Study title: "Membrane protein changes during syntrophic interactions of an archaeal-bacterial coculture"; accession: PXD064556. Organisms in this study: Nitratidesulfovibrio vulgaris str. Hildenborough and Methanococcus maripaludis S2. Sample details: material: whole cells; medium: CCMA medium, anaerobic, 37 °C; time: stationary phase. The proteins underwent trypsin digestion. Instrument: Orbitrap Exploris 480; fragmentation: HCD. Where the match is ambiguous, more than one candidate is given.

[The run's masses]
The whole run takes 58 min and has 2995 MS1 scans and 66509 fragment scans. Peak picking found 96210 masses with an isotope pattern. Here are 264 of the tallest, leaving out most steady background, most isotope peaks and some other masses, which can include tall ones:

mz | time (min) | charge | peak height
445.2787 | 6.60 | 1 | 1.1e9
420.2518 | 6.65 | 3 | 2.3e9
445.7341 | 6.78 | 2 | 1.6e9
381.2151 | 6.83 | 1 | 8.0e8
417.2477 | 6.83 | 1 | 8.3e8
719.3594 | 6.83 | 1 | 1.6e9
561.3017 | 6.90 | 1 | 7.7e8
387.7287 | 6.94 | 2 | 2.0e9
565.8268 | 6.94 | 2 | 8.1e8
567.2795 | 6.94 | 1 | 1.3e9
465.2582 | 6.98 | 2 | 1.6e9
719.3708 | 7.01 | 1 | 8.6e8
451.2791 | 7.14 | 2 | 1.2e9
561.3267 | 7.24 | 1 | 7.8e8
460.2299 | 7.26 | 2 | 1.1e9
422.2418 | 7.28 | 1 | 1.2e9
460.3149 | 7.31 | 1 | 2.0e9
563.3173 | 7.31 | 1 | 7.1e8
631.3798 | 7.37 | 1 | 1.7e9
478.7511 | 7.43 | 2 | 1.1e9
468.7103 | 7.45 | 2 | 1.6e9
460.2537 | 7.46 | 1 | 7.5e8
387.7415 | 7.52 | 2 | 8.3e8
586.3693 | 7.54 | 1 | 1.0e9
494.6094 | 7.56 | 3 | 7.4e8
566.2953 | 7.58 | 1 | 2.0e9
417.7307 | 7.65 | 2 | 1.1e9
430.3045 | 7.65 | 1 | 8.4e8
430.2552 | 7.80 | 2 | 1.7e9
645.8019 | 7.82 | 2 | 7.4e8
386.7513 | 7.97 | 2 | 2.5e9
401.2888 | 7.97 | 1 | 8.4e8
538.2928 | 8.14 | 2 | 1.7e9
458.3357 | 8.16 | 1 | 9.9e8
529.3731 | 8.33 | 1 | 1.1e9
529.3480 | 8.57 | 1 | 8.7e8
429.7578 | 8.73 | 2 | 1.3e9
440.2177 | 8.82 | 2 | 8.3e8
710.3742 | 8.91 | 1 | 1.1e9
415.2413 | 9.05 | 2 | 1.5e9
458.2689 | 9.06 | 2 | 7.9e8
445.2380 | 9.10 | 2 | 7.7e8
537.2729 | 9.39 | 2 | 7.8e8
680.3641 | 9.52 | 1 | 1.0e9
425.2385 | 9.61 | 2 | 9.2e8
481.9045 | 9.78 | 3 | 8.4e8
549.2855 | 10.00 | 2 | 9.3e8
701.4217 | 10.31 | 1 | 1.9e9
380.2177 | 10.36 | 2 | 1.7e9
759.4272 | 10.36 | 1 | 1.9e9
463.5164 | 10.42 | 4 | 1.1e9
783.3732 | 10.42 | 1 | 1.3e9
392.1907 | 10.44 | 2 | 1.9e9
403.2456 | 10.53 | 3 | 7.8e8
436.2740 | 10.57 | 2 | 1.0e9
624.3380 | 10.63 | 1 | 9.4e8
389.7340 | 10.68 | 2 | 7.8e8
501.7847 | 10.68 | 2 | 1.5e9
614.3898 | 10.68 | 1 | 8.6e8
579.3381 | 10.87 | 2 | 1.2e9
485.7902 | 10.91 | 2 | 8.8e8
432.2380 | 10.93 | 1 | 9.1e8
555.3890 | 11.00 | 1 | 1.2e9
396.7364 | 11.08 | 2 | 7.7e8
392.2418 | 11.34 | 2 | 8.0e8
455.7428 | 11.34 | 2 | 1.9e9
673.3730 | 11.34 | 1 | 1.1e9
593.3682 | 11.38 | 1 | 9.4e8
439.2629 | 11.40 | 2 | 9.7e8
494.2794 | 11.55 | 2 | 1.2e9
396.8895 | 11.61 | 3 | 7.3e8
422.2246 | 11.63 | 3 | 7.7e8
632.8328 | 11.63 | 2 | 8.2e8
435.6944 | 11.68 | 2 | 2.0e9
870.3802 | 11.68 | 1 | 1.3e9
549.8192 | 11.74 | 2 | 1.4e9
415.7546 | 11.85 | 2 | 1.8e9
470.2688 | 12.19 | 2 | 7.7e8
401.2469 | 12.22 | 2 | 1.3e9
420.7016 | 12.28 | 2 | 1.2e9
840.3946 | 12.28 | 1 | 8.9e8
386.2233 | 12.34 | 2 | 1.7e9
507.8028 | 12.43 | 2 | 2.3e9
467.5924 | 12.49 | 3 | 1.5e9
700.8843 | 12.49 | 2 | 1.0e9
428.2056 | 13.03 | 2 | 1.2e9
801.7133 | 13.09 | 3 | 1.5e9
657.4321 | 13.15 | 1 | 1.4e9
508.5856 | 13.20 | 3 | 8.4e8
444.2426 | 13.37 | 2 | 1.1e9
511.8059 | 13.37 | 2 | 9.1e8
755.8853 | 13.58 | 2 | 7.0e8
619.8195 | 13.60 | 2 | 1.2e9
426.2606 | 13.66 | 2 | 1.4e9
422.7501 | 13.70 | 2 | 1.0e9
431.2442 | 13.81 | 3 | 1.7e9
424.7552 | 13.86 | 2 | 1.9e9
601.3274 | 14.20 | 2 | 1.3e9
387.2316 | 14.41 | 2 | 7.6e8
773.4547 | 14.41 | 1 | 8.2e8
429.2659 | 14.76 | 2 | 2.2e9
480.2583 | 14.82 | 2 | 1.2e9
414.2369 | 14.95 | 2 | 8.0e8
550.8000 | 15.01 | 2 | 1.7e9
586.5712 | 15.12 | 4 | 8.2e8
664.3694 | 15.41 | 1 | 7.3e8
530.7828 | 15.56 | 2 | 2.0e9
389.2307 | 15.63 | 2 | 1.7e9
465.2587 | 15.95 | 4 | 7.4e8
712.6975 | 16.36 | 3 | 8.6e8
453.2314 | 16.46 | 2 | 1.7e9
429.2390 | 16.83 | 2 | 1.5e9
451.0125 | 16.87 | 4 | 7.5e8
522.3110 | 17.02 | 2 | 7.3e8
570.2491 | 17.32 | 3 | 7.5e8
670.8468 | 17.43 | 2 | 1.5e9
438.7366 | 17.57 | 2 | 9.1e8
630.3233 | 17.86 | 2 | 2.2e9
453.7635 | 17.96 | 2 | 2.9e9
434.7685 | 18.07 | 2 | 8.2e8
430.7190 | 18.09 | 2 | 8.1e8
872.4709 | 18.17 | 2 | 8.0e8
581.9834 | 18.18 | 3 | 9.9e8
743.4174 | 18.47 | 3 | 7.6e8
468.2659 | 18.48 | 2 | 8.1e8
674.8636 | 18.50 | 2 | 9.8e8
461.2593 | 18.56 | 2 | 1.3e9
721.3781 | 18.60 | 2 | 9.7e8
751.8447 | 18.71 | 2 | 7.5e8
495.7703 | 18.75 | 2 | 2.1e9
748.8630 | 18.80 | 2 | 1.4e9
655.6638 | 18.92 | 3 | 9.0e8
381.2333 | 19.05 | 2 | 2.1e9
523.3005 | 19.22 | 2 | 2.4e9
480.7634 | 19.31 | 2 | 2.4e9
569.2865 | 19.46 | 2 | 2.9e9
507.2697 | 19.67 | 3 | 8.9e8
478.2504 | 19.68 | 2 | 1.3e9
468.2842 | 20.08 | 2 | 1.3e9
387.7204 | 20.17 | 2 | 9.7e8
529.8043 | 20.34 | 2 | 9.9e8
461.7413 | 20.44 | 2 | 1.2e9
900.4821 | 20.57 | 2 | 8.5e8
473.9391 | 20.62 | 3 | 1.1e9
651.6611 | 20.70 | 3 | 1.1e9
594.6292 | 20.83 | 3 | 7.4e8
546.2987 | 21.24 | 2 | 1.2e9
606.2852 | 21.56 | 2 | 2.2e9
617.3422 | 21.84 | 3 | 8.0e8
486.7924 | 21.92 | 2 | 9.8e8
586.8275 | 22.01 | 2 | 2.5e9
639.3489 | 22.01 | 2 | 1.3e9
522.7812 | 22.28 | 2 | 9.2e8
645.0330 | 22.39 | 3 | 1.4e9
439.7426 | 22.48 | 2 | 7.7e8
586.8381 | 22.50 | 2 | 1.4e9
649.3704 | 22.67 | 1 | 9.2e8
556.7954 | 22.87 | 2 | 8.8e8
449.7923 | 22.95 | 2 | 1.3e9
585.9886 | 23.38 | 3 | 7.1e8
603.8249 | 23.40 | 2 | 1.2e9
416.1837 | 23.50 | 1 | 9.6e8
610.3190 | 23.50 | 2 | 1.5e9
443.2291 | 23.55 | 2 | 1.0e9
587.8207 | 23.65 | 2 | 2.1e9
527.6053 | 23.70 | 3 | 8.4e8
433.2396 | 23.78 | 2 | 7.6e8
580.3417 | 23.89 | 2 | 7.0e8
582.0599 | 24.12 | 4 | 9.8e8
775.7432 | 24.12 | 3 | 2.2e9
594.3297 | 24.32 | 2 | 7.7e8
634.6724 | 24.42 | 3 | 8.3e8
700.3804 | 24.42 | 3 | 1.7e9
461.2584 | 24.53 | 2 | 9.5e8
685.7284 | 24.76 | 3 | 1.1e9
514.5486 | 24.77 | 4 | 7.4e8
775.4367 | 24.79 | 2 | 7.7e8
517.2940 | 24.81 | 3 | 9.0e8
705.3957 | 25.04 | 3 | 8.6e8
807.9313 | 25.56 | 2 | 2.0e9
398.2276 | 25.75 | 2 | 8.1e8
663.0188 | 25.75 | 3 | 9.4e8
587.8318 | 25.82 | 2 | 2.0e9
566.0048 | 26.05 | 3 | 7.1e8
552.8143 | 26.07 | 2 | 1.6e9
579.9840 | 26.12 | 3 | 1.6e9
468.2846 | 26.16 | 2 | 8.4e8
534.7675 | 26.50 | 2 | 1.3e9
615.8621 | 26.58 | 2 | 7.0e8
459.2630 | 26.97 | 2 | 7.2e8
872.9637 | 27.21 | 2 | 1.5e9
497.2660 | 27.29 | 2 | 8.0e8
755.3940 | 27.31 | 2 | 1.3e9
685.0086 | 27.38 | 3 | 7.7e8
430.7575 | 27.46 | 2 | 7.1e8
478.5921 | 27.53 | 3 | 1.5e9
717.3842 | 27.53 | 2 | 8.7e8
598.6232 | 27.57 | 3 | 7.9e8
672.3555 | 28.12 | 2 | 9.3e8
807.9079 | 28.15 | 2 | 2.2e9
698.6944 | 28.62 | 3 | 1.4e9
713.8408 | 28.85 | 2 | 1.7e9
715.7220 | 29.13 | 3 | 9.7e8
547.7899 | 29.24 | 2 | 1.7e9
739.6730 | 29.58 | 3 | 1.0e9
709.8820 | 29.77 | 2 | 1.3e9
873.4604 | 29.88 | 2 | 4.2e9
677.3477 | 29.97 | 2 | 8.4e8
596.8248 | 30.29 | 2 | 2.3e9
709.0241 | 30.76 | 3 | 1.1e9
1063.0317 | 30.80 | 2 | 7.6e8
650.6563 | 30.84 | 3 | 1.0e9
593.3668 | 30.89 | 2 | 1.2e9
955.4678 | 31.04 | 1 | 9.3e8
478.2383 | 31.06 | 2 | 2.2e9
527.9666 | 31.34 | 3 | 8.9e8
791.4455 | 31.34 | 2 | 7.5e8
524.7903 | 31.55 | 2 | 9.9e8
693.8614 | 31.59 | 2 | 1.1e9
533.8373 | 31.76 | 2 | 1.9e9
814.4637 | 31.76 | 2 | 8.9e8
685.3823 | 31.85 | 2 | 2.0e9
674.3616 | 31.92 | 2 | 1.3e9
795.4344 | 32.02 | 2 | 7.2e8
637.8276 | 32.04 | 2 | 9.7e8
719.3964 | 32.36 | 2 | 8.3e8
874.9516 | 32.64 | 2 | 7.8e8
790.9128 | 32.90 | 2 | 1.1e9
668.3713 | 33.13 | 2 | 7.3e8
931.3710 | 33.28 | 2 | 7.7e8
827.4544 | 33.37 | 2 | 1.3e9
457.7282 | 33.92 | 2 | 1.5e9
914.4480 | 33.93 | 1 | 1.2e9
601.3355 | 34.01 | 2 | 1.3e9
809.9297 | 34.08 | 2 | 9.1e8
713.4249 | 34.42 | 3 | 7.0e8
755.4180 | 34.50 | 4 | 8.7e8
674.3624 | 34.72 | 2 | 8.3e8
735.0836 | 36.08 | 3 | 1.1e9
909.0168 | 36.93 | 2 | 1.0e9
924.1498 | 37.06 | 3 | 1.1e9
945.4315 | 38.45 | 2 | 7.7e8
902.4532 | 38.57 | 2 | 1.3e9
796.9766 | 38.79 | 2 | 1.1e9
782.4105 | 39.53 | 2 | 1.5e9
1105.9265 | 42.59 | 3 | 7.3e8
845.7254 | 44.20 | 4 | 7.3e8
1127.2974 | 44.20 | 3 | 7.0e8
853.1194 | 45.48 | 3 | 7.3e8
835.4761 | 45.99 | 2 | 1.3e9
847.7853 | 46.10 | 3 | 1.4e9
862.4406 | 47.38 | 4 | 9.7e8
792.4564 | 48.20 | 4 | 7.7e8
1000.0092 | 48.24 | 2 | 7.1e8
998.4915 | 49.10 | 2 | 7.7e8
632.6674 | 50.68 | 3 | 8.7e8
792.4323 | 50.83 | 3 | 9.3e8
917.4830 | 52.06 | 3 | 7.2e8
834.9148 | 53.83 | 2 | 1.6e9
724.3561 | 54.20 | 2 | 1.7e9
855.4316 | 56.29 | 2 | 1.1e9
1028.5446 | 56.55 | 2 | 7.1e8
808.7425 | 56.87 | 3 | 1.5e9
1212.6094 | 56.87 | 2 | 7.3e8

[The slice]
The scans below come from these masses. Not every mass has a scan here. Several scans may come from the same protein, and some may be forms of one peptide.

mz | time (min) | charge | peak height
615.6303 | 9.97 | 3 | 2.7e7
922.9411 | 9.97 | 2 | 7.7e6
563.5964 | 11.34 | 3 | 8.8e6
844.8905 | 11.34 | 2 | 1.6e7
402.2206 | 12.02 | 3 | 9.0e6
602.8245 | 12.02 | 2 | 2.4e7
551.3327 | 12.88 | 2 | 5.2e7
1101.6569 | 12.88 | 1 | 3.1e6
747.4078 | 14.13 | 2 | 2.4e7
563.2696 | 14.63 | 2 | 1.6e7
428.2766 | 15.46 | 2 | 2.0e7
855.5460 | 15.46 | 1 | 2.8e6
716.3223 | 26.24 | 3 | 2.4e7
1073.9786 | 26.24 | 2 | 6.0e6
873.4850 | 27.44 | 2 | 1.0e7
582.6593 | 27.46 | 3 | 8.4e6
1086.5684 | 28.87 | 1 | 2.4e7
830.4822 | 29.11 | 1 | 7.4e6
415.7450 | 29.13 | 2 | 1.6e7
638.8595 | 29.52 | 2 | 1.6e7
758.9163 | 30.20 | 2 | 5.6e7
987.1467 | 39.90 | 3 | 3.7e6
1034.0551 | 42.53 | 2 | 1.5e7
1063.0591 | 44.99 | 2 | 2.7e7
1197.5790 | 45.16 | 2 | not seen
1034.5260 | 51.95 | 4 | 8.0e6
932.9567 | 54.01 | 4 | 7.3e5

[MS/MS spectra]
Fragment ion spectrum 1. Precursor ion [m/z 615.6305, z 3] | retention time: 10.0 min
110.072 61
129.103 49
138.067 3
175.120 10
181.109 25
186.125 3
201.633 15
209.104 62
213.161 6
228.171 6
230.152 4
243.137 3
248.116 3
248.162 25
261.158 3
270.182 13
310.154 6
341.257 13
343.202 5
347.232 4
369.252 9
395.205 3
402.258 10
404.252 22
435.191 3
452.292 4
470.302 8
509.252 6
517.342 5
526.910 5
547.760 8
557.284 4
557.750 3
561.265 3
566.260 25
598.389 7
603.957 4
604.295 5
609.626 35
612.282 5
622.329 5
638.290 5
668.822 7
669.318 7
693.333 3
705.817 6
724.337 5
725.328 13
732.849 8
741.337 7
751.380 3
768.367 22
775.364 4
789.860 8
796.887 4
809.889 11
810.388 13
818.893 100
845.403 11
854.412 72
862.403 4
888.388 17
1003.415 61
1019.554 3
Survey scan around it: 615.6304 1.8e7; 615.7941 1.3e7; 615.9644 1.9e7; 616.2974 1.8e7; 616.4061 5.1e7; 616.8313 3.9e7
Interpretation: HATAQLENTSSMGDARR [very high]
Protein: Large ribosomal subunit protein uL29 (rpmC, Q72CH2, Nitratidesulfovibrio vulgaris)
Peak annotations:
110.072  immonium H
175.120  y1
181.109  a2
201.633  y3^2+
209.104  b2
243.137  internal LE
310.154  b3
402.258  y3
509.252  b5
547.760  y10^2+
557.284  y5-17
609.626  p-18^3+
612.282  y11^2+
622.329  b6
668.822  y12^2+
669.318  y12^2+ iso1
724.337  y13-17^2+
732.849  y13^2+
751.380  b7
768.367  y14^2+
775.364  y7-17
809.889  y15-18^2+
810.388  y15-17^2+
818.893  y15^2+
845.403  y16-18^2+
854.412  y16^2+
Likely co-fragmented peptide: VKDYSNEYGR, 2+, precursor 615.79. Ions: b2 228.171, b3 343.202, y3 395.205, y5 638.290, y6 725.328, y7 888.388, y8 1003.415

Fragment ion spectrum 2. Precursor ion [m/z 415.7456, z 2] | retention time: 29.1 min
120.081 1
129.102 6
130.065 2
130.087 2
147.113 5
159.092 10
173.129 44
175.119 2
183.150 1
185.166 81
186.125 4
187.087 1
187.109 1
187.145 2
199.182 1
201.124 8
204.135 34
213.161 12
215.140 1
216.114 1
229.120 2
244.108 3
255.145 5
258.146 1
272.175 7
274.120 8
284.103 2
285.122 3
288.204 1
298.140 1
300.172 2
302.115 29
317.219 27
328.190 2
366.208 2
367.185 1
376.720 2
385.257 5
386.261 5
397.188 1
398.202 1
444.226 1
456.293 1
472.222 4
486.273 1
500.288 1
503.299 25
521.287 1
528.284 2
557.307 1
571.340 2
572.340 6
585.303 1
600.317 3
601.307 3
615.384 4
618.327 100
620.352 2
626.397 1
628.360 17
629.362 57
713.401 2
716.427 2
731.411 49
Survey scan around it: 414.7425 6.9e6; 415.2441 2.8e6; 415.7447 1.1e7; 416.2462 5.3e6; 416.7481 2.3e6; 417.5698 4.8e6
Interpretation: VIDWLGK [very high]
Protein: FMN reductase, NADPH-dependent (DVU_0819, Q72DW0, Nitratidesulfovibrio vulgaris)
Peak annotations:
129.102  y1-18
130.087  y1-17
147.113  y1
159.092  immonium W
185.166  a2
186.125  y2-18
187.109  y2-17
204.135  y2
213.161  b2
229.120  internal ID
274.120  internal DW-28
300.172  internal WL
302.115  internal DW
317.219  y3
328.190  b3
366.208  y6^2+
472.222  internal DWLG
486.273  y4-17
503.299  y4
528.284  internal IDWL
600.317  y5-18
618.327  y5
713.401  y6-18
731.411  y6
Likely co-fragmented peptide: SLGWLPR, 2+, precursor 414.74. Ions: y1 175.119, b2 201.124, b3 258.146, y2 272.175, y3 385.257, b4 444.226, b5 557.307, y4 571.340, y5 628.360

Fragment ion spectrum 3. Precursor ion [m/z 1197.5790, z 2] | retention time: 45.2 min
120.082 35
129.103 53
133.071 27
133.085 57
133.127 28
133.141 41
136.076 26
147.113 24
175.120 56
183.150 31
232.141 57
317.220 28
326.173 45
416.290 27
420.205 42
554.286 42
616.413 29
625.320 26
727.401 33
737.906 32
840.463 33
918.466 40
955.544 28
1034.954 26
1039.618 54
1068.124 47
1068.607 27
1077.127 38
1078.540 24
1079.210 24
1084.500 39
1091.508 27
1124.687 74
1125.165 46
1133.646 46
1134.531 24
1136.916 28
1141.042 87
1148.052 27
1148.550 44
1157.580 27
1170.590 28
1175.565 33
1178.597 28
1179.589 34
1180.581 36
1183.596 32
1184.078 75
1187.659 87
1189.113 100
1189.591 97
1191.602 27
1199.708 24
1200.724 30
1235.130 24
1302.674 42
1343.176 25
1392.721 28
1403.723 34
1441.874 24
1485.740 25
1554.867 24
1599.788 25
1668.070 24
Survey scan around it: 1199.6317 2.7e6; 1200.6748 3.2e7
Interpretation: no reliable match

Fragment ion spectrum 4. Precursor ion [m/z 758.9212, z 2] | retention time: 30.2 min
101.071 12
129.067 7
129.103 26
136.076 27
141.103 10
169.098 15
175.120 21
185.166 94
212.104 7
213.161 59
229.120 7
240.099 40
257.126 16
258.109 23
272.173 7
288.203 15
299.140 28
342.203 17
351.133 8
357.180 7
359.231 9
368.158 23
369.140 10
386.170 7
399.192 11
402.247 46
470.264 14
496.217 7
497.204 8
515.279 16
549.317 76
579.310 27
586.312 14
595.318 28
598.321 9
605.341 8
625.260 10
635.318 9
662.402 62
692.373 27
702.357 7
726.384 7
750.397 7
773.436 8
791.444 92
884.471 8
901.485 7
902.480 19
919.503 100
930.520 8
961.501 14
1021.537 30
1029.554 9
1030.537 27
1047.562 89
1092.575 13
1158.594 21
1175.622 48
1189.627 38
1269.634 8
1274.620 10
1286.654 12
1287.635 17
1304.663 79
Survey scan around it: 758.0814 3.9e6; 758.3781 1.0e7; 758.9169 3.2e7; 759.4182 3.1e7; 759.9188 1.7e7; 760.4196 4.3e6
Interpretation: LVEQQQELFNLR [high]
Protein: Large ribosomal subunit protein uL29 (rpmC, Q72CH2, Nitratidesulfovibrio vulgaris)
Peak annotations:
101.071  immonium Q
175.120  y1
185.166  a2
213.161  b2
229.120  internal VE
240.099  internal EQ-18
257.126  internal QQ
258.109  internal EQ
288.203  y2
342.203  b3
357.180  internal VEQ
368.158  internal EQQ-18
386.170  internal EQQ
402.247  y3
470.264  b4
515.279  y8-18^2+
549.317  y4
579.310  y9-18^2+
598.321  b5
662.402  y5
726.384  b6
750.397  p-17^2+
773.436  y6-18
791.444  y6
901.485  y7-18
902.480  y7-17
919.503  y7
1029.554  y8-18
1030.537  y8-17
1047.562  y8
1158.594  y9-17
1175.622  y9
1286.654  y10-18
1287.635  y10-17
1304.663  y10
Likely co-fragmented peptide: YYPATEVSFSVPR, 2+, precursor 758.38. Ions: y2 272.173, y5 605.341, y6 692.373, y9 1021.537, y10 1092.575, y11 1189.627

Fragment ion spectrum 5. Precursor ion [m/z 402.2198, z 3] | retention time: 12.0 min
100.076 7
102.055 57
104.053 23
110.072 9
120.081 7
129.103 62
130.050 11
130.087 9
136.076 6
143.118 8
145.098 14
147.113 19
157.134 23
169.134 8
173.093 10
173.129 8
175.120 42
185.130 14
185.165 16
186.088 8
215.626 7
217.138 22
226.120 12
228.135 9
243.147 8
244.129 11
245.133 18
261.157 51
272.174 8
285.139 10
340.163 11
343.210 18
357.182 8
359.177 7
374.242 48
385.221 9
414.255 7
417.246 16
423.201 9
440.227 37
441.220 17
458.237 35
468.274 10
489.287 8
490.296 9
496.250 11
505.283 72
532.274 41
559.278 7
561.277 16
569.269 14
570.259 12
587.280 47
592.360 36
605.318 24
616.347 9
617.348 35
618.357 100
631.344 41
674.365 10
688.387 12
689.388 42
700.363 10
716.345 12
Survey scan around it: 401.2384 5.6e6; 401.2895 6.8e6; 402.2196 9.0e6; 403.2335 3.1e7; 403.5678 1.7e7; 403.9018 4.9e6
Interpretation: KGGNTEIMLNK [very high]
Protein: FMN reductase, NADPH-dependent (DVU_0819, Q72DW0, Nitratidesulfovibrio vulgaris)
Peak annotations:
102.055  immonium E
104.053  immonium M
129.103  y1-18
130.087  y1-17
147.113  y1
217.138  internal IM-28
226.120  b3-17
228.135  internal LN
243.147  b3
244.129  y2-17
245.133  internal IM
261.157  y2
285.139  b6-18^2+
340.163  b4-17
359.177  internal MLN
374.242  y3
440.227  b5-18
458.237  b5
505.283  y4
569.269  b6-18
570.259  b6-17
587.280  b6
700.363  b7

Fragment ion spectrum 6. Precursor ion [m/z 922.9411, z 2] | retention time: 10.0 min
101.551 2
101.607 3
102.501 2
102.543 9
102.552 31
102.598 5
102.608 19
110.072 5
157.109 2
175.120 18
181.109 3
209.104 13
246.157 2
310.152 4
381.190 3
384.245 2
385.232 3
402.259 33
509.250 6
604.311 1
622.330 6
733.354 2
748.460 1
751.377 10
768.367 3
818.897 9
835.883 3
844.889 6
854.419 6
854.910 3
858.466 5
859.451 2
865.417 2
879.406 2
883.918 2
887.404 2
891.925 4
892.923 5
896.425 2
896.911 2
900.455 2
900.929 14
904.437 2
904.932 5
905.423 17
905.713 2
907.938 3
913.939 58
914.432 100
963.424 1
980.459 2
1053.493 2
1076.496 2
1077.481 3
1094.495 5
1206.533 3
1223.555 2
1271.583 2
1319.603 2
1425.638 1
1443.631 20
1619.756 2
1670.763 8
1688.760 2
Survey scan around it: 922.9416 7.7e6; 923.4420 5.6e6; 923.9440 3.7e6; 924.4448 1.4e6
Same neutral mass as scan 1, in a different charge state and at about the same time. Shared peaks include scan 1's b5, b6, b7, y1, y3, y14^2+, y15^2+ and y16^2+.
Interpretation: HATAQLENTSSMGDARR [very high]
Protein: Large ribosomal subunit protein uL29 (rpmC, Q72CH2, Nitratidesulfovibrio vulgaris)
Peak annotations:
110.072  immonium H
157.109  y1-18
175.120  y1
181.109  a2
209.104  b2
310.152  b3
381.190  b4
384.245  y3-18
385.232  y3-17
402.259  y3
509.250  b5
604.311  b6-18
622.330  b6
733.354  b7-18
751.377  b7
768.367  y14^2+
818.897  y15^2+
835.883  b16^2+
854.419  y16^2+
865.417  b8
879.406  y8
913.939  p-18^2+
914.432  p-17^2+
963.424  y9-17
980.459  y9
1053.493  b10
1076.496  y10-18
1077.481  y10-17
1094.495  y10
1206.533  y11-17
1223.555  y11
1271.583  b12
1319.603  y12-17
1443.631  b14
1619.756  y15-17
1670.763  b16

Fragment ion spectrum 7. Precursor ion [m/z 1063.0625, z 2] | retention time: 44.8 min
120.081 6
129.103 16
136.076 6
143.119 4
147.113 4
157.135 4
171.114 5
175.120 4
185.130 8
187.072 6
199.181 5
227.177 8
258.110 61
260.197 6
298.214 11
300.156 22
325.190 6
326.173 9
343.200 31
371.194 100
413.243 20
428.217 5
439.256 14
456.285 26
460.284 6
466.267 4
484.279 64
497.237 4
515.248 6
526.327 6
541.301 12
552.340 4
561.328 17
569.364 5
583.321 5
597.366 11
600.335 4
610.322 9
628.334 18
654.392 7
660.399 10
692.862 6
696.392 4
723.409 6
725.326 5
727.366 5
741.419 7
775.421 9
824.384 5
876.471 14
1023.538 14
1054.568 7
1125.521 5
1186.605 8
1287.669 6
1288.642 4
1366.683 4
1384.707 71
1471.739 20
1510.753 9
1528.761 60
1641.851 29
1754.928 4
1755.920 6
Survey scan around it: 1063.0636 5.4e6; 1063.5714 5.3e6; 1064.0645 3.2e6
Interpretation: ADALILGSPTYFTDVTAELK [very high]
Protein: FMN reductase, NADPH-dependent (DVU_0819, Q72DW0, Nitratidesulfovibrio vulgaris)
Peak annotations:
120.081  immonium F
129.103  y1-18
136.076  immonium Y
143.119  internal LG-28
147.113  y1
157.135  internal AL-28
171.114  internal LG
185.130  internal AL
187.072  b2
199.181  internal LI-28
227.177  internal LI
258.110  b3
260.197  y2
298.214  internal ALI
300.156  internal DAL
343.200  a4
371.194  b4
413.243  internal DALI
456.285  a5
460.284  y4
466.267  b5-18
484.279  b5
561.328  y5
597.366  b6
654.392  b7
660.399  y6
692.862  y12^2+
723.409  b8-18
727.366  y13-18^2+
741.419  b8
775.421  y7
876.471  y8
1023.538  y9
1186.605  y10
1287.669  y11
1366.683  y12-18
1384.707  y12
1471.739  y13
1510.753  y14-18
1528.761  y14
1641.851  y15
1754.928  y16
1755.920  y16 iso1

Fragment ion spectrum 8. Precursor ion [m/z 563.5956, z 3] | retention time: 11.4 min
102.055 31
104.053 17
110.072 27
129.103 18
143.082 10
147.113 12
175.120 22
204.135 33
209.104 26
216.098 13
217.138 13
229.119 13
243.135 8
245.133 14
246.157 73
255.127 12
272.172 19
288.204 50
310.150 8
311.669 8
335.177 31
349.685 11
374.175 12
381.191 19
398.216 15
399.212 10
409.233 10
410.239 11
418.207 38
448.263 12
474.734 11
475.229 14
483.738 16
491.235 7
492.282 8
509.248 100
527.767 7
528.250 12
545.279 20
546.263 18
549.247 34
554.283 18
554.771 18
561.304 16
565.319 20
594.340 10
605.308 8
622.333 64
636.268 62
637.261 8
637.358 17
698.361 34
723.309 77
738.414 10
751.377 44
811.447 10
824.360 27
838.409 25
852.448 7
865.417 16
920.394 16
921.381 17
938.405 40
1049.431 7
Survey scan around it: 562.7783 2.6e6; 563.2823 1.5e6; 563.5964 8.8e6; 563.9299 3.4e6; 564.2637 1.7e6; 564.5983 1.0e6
Compared with scan 6, the neutral mass is about 156.10 Da lighter. Recurring here: scan 6's b2, b3, b4, b5, b6, b7, b8 and y1. Shifted by that mass: scan 6's y3 to 246.157 (y2 here), y8 to 723.309 (y7 here), y9 to 824.360 (y8 here), y10 to 938.405 (y9 here).
Interpretation: HATAQLENTSSMGDAR [very high]
Protein: Large ribosomal subunit protein uL29 (rpmC, Q72CH2, Nitratidesulfovibrio vulgaris)
Peak annotations:
102.055  immonium E
104.053  immonium M
110.072  immonium H
175.120  y1
209.104  b2
216.098  internal NT
243.135  internal LE
246.157  y2
255.127  b5^2+
310.150  b3
311.669  b6^2+
381.191  b4
418.207  y4
474.734  b9-18^2+
475.229  b9-17^2+
483.738  b9^2+
491.235  b5-18
509.248  b5
549.247  y5
594.340  a6
605.308  b6-17
622.333  b6
723.309  y7
751.377  b7
824.360  y8
865.417  b8
920.394  y9-18
921.381  y9-17
938.405  y9
1049.431  y10-18
Likely co-fragmented peptide: AAATLHASDIR, 2+, precursor 563.31. Ions: b2 143.082, y2 288.204, y5 561.304, y6 698.361, y7 811.447, b9 838.409

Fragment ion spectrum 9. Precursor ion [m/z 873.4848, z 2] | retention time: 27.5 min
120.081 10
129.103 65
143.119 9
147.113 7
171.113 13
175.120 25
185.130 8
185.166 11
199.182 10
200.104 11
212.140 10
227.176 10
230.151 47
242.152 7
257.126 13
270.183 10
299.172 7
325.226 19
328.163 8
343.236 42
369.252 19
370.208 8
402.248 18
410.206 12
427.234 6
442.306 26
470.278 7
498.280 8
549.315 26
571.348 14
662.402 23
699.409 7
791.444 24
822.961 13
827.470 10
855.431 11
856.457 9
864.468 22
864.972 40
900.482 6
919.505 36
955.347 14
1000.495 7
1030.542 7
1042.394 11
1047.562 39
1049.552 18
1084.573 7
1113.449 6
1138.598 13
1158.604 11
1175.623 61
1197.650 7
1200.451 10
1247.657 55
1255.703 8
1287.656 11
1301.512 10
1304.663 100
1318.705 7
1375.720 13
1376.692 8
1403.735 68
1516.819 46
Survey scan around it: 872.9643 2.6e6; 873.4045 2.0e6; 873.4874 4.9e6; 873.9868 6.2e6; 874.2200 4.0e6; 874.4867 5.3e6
Compared with scan 4, the neutral mass is about 229.13 Da heavier. Recurring here: that scan's y3, y4, y5, y6, y7, y8, y9 and y10.
Interpretation: TKLVEQQQELFNLR [very high]
Protein: Large ribosomal subunit protein uL29 (rpmC, Q72CH2, Nitratidesulfovibrio vulgaris)
Peak annotations:
120.081  immonium F
175.120  y1
212.140  b2-18
230.151  b2
257.126  internal QQ
325.226  b3-18
343.236  b3
402.248  y3
442.306  b4
549.315  y4
571.348  b5
662.402  y5
699.409  b6
791.444  y6
822.961  y13^2+
827.470  b7
864.972  p-17^2+
919.505  y7
1030.542  y8-17
1047.562  y8
1084.573  b9
1158.604  y9-17
1175.623  y9
1197.650  b10
1304.663  y10
1403.735  y11
1516.819  y12
Likely co-fragmented peptide: AVAQGAPTPESTFVLEK, 2+, precursor 872.97. Ions: y1 147.113, b2 171.113, b3 242.152, b4 370.208, b5 427.234, y9 1049.552, y11 1247.657, y12 1318.705, y13 1375.720

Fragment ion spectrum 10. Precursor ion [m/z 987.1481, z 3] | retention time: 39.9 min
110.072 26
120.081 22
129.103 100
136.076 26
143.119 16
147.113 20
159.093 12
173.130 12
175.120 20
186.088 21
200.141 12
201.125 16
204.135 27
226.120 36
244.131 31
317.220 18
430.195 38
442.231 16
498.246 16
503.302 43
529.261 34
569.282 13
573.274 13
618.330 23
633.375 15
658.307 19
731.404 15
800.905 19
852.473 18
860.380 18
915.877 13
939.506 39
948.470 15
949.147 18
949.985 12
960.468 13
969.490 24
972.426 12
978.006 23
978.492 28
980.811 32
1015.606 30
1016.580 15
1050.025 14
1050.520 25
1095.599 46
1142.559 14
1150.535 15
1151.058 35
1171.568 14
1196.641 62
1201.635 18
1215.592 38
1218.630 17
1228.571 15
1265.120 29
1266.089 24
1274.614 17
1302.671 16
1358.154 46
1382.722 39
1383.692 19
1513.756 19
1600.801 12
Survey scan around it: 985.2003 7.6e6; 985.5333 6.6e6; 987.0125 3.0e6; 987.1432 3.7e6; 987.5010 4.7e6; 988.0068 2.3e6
Interpretation: DKGEVESDAEAMANMDHLGKVIDWLGK as its M+1 isotope [very high]
Protein: FMN reductase, NADPH-dependent (DVU_0819, Q72DW0, Nitratidesulfovibrio vulgaris)
Peak annotations:
110.072  immonium H
129.103  y1-18
147.113  y1
159.093  immonium W
186.088  internal AN
204.135  y2
226.120  b2-18
244.131  b2
317.220  y3
430.195  b4
503.302  y4
529.261  b5
618.330  y5
633.375  y11^2+
658.307  b6
731.404  y6
860.380  b8
915.877  b17^2+
948.470  y26^3+
949.985  y17^2+
972.426  b18^2+
980.811  p-18^3+
1015.606  y9
1050.025  y19^2+
1050.520  y19^2+ iso1
1142.559  y21-17^2+
1151.058  y21^2+
1215.592  y22^2+
1228.571  b23^2+
1265.120  y23^2+
1358.154  y25^2+

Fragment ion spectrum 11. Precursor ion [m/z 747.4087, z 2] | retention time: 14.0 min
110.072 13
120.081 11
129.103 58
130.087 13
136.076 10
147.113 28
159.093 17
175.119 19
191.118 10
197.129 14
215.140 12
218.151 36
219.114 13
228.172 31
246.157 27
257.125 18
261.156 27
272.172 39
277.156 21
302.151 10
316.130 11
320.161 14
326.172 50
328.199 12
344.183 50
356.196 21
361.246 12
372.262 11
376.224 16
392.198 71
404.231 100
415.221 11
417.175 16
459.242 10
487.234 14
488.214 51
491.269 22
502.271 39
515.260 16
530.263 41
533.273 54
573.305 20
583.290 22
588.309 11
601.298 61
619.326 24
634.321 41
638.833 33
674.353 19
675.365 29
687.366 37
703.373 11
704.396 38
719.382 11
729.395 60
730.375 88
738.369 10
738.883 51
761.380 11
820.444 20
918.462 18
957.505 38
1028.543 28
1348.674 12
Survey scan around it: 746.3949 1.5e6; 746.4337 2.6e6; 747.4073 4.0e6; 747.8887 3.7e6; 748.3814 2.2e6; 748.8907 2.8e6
Interpretation: none found

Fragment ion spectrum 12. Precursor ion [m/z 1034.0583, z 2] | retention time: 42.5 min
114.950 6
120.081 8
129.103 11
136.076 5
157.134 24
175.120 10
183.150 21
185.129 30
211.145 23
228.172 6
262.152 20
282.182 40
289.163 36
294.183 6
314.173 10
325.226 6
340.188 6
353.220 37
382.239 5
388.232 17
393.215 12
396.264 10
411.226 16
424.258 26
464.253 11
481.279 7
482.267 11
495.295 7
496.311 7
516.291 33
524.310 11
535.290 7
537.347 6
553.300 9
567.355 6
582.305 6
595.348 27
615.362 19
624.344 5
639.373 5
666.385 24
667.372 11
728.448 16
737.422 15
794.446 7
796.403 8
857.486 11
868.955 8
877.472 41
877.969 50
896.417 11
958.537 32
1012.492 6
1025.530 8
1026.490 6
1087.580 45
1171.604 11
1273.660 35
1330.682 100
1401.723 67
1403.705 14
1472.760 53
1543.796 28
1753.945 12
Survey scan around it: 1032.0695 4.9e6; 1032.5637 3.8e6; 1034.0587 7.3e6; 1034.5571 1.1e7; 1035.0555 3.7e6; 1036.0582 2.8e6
Interpretation: ALEPLAAAGWETELVQVGGR [very high]
Protein: FMN reductase, NADPH-dependent (DVU_0819, Q72DW0, Nitratidesulfovibrio vulgaris)
Peak annotations:
157.134  a2
175.120  y1
183.150  internal PL-28
185.129  b2
211.145  internal PL
282.182  internal PLA
289.163  y3
314.173  b3
340.188  internal LEP
353.220  internal PLAA
388.232  y4
393.215  b4-18
411.226  b4
424.258  internal PLAAA
481.279  internal PLAAAG
516.291  y5
524.310  b5
535.290  y10-18^2+
567.355  a6
595.348  b6
615.362  y6
666.385  b7
728.448  y7
737.422  b8
794.446  b9
857.486  y8
868.955  y17-17^2+
877.472  y17^2+
877.969  y17^2+ iso1
958.537  y9
1025.530  p-17^2+
1087.580  y10
1273.660  y11
1330.682  y12
1401.723  y13
1472.760  y14
1543.796  y15
1753.945  y17

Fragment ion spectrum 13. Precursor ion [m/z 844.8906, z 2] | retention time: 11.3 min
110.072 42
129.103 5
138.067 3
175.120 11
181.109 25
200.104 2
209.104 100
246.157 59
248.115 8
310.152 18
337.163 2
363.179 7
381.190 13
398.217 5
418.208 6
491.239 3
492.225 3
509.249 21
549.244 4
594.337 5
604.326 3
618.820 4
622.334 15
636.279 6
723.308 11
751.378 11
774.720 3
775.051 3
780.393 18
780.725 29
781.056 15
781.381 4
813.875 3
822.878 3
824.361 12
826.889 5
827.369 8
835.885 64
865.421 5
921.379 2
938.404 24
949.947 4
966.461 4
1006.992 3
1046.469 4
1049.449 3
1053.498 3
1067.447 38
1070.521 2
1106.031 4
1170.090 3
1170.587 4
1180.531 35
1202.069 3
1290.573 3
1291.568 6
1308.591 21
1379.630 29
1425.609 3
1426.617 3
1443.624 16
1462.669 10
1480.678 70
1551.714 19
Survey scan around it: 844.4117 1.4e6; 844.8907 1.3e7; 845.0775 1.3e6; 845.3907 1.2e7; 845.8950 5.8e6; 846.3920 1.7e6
The same neutral mass as scan 8, at another charge and at about the same time. The peaks in common include scan 8's b8, y1, y2, y4, y5, y7, y8 and y9.
Interpretation: HATAQLENTSSMGDAR [very high]
Protein: Large ribosomal subunit protein uL29 (rpmC, Q72CH2, Nitratidesulfovibrio vulgaris)
Peak annotations:
110.072  immonium H
175.120  y1
181.109  a2
200.104  internal AQ
209.104  b2
246.157  y2
310.152  b3
363.179  b4-18
381.190  b4
418.208  y4
491.239  b5-18
492.225  b5-17
509.249  b5
549.244  y5
594.337  a6
604.326  b6-18
622.334  b6
636.279  y6
723.308  y7
751.378  b7
824.361  y8
835.885  p-18^2+
865.421  b8
921.379  y9-17
938.404  y9
966.461  b9
1053.498  b10
1067.447  y10
1180.531  y11
1290.573  y12-18
1291.568  y12-17
1308.591  y12
1379.630  y13
1425.609  b14-18
1426.617  b14-18 iso1
1443.624  b14
1462.669  y14-18
1480.678  y14
1551.714  y15

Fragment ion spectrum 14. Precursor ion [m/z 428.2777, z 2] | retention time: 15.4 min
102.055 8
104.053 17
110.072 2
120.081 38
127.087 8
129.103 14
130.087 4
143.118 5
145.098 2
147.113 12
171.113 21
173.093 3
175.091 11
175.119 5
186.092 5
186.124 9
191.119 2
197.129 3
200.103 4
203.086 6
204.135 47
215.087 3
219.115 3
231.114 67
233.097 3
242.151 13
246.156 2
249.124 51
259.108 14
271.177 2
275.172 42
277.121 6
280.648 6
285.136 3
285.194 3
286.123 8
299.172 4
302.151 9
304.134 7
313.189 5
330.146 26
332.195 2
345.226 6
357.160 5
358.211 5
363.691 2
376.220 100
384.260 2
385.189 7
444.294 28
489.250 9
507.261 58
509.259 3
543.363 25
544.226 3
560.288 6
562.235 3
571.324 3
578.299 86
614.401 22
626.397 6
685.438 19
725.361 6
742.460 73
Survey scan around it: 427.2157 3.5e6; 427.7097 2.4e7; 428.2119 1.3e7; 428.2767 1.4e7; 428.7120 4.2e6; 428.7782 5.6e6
Interpretation: IGAAVVVAR [very high]
Protein: FMN reductase, NADPH-dependent (DVU_0819, Q72DW0, Nitratidesulfovibrio vulgaris)
Peak annotations:
143.118  a2
171.113  b2
175.119  y1
200.103  internal GAA
242.151  b3
246.156  y2
285.194  a4
299.172  internal GAAV
313.189  b4
345.226  y3
444.294  y4
543.363  y5
614.401  y6
685.438  y7
742.460  y8

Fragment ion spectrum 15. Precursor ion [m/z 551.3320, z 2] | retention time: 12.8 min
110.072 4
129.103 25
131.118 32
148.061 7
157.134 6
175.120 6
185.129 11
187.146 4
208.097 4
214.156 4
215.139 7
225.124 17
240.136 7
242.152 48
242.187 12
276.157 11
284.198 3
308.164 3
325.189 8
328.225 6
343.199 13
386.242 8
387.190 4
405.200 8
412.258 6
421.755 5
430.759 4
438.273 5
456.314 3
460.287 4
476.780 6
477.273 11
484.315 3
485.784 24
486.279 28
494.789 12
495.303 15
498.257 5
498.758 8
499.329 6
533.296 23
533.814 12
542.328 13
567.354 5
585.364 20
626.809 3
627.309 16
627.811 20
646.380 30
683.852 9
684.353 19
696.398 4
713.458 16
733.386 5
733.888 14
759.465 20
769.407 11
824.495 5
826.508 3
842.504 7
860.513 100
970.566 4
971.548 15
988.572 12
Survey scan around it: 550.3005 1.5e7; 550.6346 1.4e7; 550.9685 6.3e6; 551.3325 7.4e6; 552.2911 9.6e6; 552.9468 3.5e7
Interpretation: IQTILKEKE [very high]
Protein: Large ribosomal subunit protein uL29 (rpmC, Q72CH2, Nitratidesulfovibrio vulgaris)
Peak annotations:
148.061  y1
187.146  internal TI-28
214.156  a2
215.139  internal TI
225.124  b2-17
242.152  b2
242.187  internal LK
276.157  y2
325.189  b3-18
328.225  internal TIL
343.199  b3
386.242  internal KEK
387.190  y3-18
405.200  y3
421.755  y7-18^2+
430.759  y7^2+
438.273  b4-18
484.315  internal ILKE
485.784  y8-18^2+
486.279  y8-17^2+
494.789  y8^2+
499.329  internal LKEK
533.296  y4
542.328  p-18^2+
646.380  y5
759.465  y6
826.508  b7
842.504  y7-18
860.513  y7
970.566  y8-18
971.548  y8-17
988.572  y8

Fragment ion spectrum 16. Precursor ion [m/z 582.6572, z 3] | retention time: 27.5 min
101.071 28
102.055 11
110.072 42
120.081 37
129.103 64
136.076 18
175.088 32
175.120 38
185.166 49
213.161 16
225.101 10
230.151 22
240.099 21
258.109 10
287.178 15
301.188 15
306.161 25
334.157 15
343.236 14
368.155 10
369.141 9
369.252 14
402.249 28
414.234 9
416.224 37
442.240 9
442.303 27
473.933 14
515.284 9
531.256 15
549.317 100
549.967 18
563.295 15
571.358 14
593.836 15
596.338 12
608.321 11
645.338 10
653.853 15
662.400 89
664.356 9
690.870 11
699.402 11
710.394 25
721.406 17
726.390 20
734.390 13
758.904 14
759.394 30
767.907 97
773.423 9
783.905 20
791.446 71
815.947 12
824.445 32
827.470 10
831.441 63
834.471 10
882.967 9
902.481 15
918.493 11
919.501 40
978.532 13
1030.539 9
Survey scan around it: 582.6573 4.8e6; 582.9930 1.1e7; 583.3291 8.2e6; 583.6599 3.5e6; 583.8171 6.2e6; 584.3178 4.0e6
Same neutral mass as scan 9, in a different charge state and at about the same time. The peaks in common include scan 9's b6, b7, y1, y3, y4, y5, y6 and y7.
Interpretation: TKLVEQQQELFNLR [very high]
Protein: Large ribosomal subunit protein uL29 (rpmC, Q72CH2, Nitratidesulfovibrio vulgaris)
Peak annotations:
101.071  immonium Q
102.055  immonium E
120.081  immonium F
175.120  y1
230.151  b2
343.236  b3
402.249  y3
414.234  b7^2+
442.303  b4
515.284  y8-18^2+
549.317  y4
662.400  y5
664.356  b11-17^2+
699.402  b6
758.904  y12^2+
773.423  y6-18
791.446  y6
827.470  b7
902.481  y7-17
919.501  y7
1030.539  y8-17

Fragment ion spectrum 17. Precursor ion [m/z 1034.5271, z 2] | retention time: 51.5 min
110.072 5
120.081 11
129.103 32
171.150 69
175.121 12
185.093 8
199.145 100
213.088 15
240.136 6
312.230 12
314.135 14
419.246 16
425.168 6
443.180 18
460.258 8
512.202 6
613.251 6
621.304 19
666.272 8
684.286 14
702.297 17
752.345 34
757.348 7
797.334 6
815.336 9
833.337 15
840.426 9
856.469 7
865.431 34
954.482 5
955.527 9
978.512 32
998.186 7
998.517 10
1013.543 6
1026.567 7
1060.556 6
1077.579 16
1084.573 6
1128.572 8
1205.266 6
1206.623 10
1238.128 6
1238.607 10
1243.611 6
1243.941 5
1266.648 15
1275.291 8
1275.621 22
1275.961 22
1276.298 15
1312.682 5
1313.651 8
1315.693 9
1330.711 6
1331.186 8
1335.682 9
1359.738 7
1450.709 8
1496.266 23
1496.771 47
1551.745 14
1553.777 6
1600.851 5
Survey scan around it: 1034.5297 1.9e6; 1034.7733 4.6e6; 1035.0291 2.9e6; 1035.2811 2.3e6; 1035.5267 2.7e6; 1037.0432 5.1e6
Interpretation: no peptide assigned
Seems to contain ions of: VVLPDTESTAMPSFKGPLEVEVEKTDEEVLLMSDLMR, 4+, precursor 1034.53. Ions: y1 175.121, b2 199.145, b3 312.230, y3 419.246, y5 621.304, y6 752.345, y7 865.431, y8 978.512, y9 1077.579, y10 1206.623, y13 1551.745

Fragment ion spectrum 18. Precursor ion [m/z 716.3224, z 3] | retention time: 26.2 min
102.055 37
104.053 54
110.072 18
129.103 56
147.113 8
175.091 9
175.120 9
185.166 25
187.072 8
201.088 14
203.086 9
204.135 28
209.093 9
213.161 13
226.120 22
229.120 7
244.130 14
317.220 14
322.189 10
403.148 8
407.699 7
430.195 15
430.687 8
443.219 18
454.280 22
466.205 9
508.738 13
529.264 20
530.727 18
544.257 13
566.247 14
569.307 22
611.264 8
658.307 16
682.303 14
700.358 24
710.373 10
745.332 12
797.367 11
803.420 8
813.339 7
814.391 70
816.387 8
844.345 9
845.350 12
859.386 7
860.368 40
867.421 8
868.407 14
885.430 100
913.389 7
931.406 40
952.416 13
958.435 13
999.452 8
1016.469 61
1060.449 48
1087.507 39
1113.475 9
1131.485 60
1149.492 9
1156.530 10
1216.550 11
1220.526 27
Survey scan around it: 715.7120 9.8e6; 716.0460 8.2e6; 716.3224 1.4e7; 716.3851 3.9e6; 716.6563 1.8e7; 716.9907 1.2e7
Interpretation: DKGEVESDAEAMANMDHLGK [very high]
Protein: FMN reductase, NADPH-dependent (DVU_0819, Q72DW0, Nitratidesulfovibrio vulgaris)
Peak annotations:
102.055  immonium E
104.053  immonium M
110.072  immonium H
129.103  y1-18
147.113  y1
175.091  internal AM-28
187.072  internal GE
201.088  internal AE
203.086  internal AM
204.135  y2
226.120  b2-18
229.120  internal EV
244.130  b2
317.220  y3
403.148  internal ESDA
407.699  y7^2+
430.195  b4
430.687  b8^2+
443.219  y8^2+
454.280  y4
466.205  b9^2+
508.738  y9^2+
529.264  b5
530.727  b10^2+
544.257  y10^2+
566.247  b11^2+
569.307  y5
658.307  b6
797.367  y7-17
814.391  y7
859.386  y16^2+
860.368  b8
867.421  y8-18
868.407  y8-17
885.430  y8
913.389  b9-18
931.406  b9
952.416  y18^2+
999.452  y9-17
1016.469  y9
1060.449  b10
1087.507  y10
1113.475  b11-18
1131.485  b11
1216.550  y11

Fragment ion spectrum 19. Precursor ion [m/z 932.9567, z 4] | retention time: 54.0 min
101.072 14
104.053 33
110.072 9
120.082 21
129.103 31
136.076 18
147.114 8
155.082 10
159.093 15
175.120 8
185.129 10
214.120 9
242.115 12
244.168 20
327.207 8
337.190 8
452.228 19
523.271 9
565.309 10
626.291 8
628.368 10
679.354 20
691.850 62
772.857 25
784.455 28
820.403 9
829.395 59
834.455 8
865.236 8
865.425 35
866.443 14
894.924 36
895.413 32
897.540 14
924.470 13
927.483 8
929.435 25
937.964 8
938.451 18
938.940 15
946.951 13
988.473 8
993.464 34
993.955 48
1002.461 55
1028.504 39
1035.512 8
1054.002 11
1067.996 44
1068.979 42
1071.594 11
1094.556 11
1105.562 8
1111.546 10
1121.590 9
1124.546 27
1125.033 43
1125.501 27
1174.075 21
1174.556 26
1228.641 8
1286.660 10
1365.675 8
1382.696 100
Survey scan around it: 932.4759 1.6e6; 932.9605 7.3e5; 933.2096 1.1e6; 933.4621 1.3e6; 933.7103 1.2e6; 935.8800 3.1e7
Interpretation: GGATHVYDTINHMFLMSQMLVPGSIYWNLGYGR [high]
Protein: FMN reductase, NADPH-dependent (DVU_0819, Q72DW0, Nitratidesulfovibrio vulgaris)
Peak annotations:
101.072  immonium Q
104.053  immonium M
110.072  immonium H
120.082  immonium F
136.076  immonium Y
155.082  internal PG
159.093  immonium W
175.120  y1
242.115  internal PGS
452.228  y4
523.271  b6
565.309  y5
679.354  y6
691.850  y12^2+
772.857  b14^2+
820.403  b15-18^2+
829.395  b15^2+
865.425  y7
894.924  b16^2+
927.483  y16^2+
929.435  b17-18^2+
938.451  b17^2+
993.464  b18-18^2+
993.955  b18-17^2+
1002.461  b18^2+
1028.504  y8
1067.996  b19^2+
1111.546  b11-18
1124.546  y9-17
1174.075  b21^2+
1228.641  y10
1365.675  y12-17
1382.696  y12

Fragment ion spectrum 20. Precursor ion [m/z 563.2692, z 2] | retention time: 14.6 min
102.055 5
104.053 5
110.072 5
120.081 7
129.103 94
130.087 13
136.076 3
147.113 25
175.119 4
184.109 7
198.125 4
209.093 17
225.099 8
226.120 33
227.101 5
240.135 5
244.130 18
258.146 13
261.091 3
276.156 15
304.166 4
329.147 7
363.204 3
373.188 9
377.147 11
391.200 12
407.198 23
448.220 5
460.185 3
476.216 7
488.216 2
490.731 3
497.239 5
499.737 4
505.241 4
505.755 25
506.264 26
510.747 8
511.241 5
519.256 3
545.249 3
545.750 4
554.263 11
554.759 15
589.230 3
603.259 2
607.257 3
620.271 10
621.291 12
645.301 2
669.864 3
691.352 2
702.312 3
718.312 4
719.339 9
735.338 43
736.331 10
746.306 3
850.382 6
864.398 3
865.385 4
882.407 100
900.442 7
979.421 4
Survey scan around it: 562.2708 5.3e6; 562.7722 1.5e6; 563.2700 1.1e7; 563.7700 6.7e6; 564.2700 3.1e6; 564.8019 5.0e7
Interpretation: DKFNDVMEK [very high]
Protein: FMN reductase, NADPH-dependent (DVU_0819, Q72DW0, Nitratidesulfovibrio vulgaris)
Peak annotations:
102.055  immonium E
104.053  immonium M
120.081  immonium F
129.103  y1-18
130.087  y1-17
147.113  y1
226.120  b2-18
227.101  b2-17
244.130  b2
258.146  y2-18
261.091  internal ME
276.156  y2
329.147  internal NDV
363.204  a3
373.188  b3-18
377.147  internal FND
391.200  b3
407.198  y3
460.185  internal NDVM
476.216  internal FNDV
488.216  b4-17
497.239  y8-17^2+
505.241  b4
505.755  y8^2+
506.264  y4
554.263  p-18^2+
554.759  p-17^2+
620.271  b5
621.291  y5
702.312  b6-17
718.312  y6-17
719.339  b6
735.338  y6
850.382  b7
864.398  y7-18
865.385  y7-17
882.407  y7
979.421  b8

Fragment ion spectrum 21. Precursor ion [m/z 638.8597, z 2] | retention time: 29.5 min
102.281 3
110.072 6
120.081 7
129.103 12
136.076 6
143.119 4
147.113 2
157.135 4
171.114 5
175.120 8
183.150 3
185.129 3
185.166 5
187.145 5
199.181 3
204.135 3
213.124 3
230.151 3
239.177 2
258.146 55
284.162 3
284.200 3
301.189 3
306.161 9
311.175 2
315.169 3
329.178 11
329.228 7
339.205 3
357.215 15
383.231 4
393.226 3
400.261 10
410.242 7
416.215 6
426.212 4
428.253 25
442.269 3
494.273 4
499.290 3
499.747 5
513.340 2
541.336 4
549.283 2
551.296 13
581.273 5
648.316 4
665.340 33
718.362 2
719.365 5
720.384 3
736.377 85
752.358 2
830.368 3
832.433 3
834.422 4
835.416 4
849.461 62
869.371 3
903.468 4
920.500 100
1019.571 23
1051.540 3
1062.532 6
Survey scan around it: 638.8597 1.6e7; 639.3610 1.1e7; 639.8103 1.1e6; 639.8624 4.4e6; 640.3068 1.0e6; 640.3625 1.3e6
Interpretation: SGLVAIANGTAFR [very high]
Protein: FMN reductase, NADPH-dependent (DVU_0819, Q72DW0, Nitratidesulfovibrio vulgaris)
Peak annotations:
120.081  immonium F
143.119  internal GL-28
157.135  internal AI-28
171.114  internal GL
175.120  y1
185.129  internal AI
230.151  a3
258.146  b3
284.200  internal LVA
339.205  b4-18
357.215  b4
393.226  y3
410.242  b5-18
428.253  b5
494.273  y4
513.340  a6
541.336  b6
551.296  y5
648.316  y6-17
665.340  y6
718.362  y7-18
736.377  y7
832.433  y8-17
849.461  y8
903.468  y9-17
920.500  y9
1019.571  y10

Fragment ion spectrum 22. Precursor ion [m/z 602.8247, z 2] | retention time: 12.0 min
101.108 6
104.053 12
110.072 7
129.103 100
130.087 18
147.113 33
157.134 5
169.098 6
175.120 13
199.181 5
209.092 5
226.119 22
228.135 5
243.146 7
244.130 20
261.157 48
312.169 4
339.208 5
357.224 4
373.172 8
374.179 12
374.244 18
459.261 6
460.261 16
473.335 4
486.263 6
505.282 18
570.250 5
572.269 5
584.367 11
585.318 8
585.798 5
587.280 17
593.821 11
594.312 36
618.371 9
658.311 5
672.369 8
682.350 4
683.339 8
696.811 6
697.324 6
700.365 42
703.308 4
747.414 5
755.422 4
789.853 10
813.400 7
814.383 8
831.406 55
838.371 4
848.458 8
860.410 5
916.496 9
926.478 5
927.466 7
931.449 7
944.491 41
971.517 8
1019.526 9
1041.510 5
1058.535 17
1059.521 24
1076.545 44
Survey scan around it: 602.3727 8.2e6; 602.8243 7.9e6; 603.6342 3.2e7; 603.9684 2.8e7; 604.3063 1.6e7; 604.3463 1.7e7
Same neutral mass as scan 5, at another charge and at about the same time. Recurring here: that scan's b3, b6, b7, y1, y2, y3 and y4.
Interpretation: KGGNTEIMLNK [very high]
Protein: FMN reductase, NADPH-dependent (DVU_0819, Q72DW0, Nitratidesulfovibrio vulgaris)
Peak annotations:
101.108  a1
104.053  immonium M
129.103  y1-18
130.087  y1-17
147.113  y1
169.098  b2-17
226.119  b3-17
228.135  internal LN
243.146  b3
244.130  y2-17
261.157  y2
374.179  internal EIM
374.244  y3
505.282  y4
570.250  b6-17
587.280  b6
593.821  p-18^2+
594.312  p-17^2+
618.371  y5
672.369  a7
682.350  b7-18
683.339  b7-17
700.365  b7
747.414  y6
813.400  b8-18
814.383  b8-17
831.406  b8
848.458  y7
916.496  a9
926.478  b9-18
927.466  b9-17
944.491  b9
1019.526  y9
1041.510  b10-17
1058.535  b10
1059.521  y10-17
1076.545  y10

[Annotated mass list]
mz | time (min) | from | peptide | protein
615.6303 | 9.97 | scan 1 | HATAQLENTSSMGDARR | rpmC
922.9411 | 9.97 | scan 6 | HATAQLENTSSMGDARR | rpmC
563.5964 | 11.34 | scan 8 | HATAQLENTSSMGDAR | rpmC
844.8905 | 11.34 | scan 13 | HATAQLENTSSMGDAR | rpmC
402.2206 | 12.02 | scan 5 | KGGNTEIMLNK | FMN reductase, NADPH-dependent (Q72DW0)
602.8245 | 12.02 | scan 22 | KGGNTEIMLNK | FMN reductase, NADPH-dependent (Q72DW0)
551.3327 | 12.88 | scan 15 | IQTILKEKE | rpmC
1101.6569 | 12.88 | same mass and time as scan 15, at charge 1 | IQTILKEKE | rpmC
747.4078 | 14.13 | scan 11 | unknown | -
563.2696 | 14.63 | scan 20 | DKFNDVMEK | FMN reductase, NADPH-dependent (Q72DW0)
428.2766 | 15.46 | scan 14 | IGAAVVVAR | FMN reductase, NADPH-dependent (Q72DW0)
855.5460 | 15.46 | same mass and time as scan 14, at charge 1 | IGAAVVVAR | FMN reductase, NADPH-dependent (Q72DW0)
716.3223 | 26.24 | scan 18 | DKGEVESDAEAMANMDHLGK | FMN reductase, NADPH-dependent (Q72DW0)
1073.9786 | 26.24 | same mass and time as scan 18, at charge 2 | DKGEVESDAEAMANMDHLGK | FMN reductase, NADPH-dependent (Q72DW0)
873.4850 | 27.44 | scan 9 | TKLVEQQQELFNLR | rpmC
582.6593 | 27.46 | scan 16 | TKLVEQQQELFNLR | rpmC
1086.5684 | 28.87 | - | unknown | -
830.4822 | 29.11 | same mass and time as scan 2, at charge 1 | VIDWLGK | FMN reductase, NADPH-dependent (Q72DW0)
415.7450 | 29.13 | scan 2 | VIDWLGK | FMN reductase, NADPH-dependent (Q72DW0)
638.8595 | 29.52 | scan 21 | SGLVAIANGTAFR | FMN reductase, NADPH-dependent (Q72DW0)
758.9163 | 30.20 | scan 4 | LVEQQQELFNLR | rpmC
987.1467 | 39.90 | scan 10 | DKGEVESDAEAMANMDHLGKVIDWLGK as its M+1 isotope | FMN reductase, NADPH-dependent (Q72DW0)
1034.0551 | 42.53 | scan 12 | ALEPLAAAGWETELVQVGGR | FMN reductase, NADPH-dependent (Q72DW0)
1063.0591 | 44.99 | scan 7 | ADALILGSPTYFTDVTAELK | FMN reductase, NADPH-dependent (Q72DW0)
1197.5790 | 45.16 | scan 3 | unknown | -
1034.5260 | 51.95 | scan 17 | unknown | -
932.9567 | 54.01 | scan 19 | GGATHVYDTINHMFLMSQMLVPGSIYWNLGYGR | FMN reductase, NADPH-dependent (Q72DW0)

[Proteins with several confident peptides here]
- Scans 1, 4, 6, 8, 9, 13, 15 and 16: 5 peptides of Large ribosomal subunit protein uL29 (rpmC, Q72CH2, Nitratidesulfovibrio vulgaris). These scans cover residues 16-29, 32-48 and 53-61 of its 61 residues.
- Scans 2, 5, 7, 10, 12, 14, 18, 19, 20, 21 and 22: 10 peptides of FMN reductase, NADPH-dependent (DVU_0819, Q72DW0, Nitratidesulfovibrio vulgaris). These scans cover residues 12-42, 66-74, 78-97, 103-115, 118-126 and 128-187 of its 205 residues.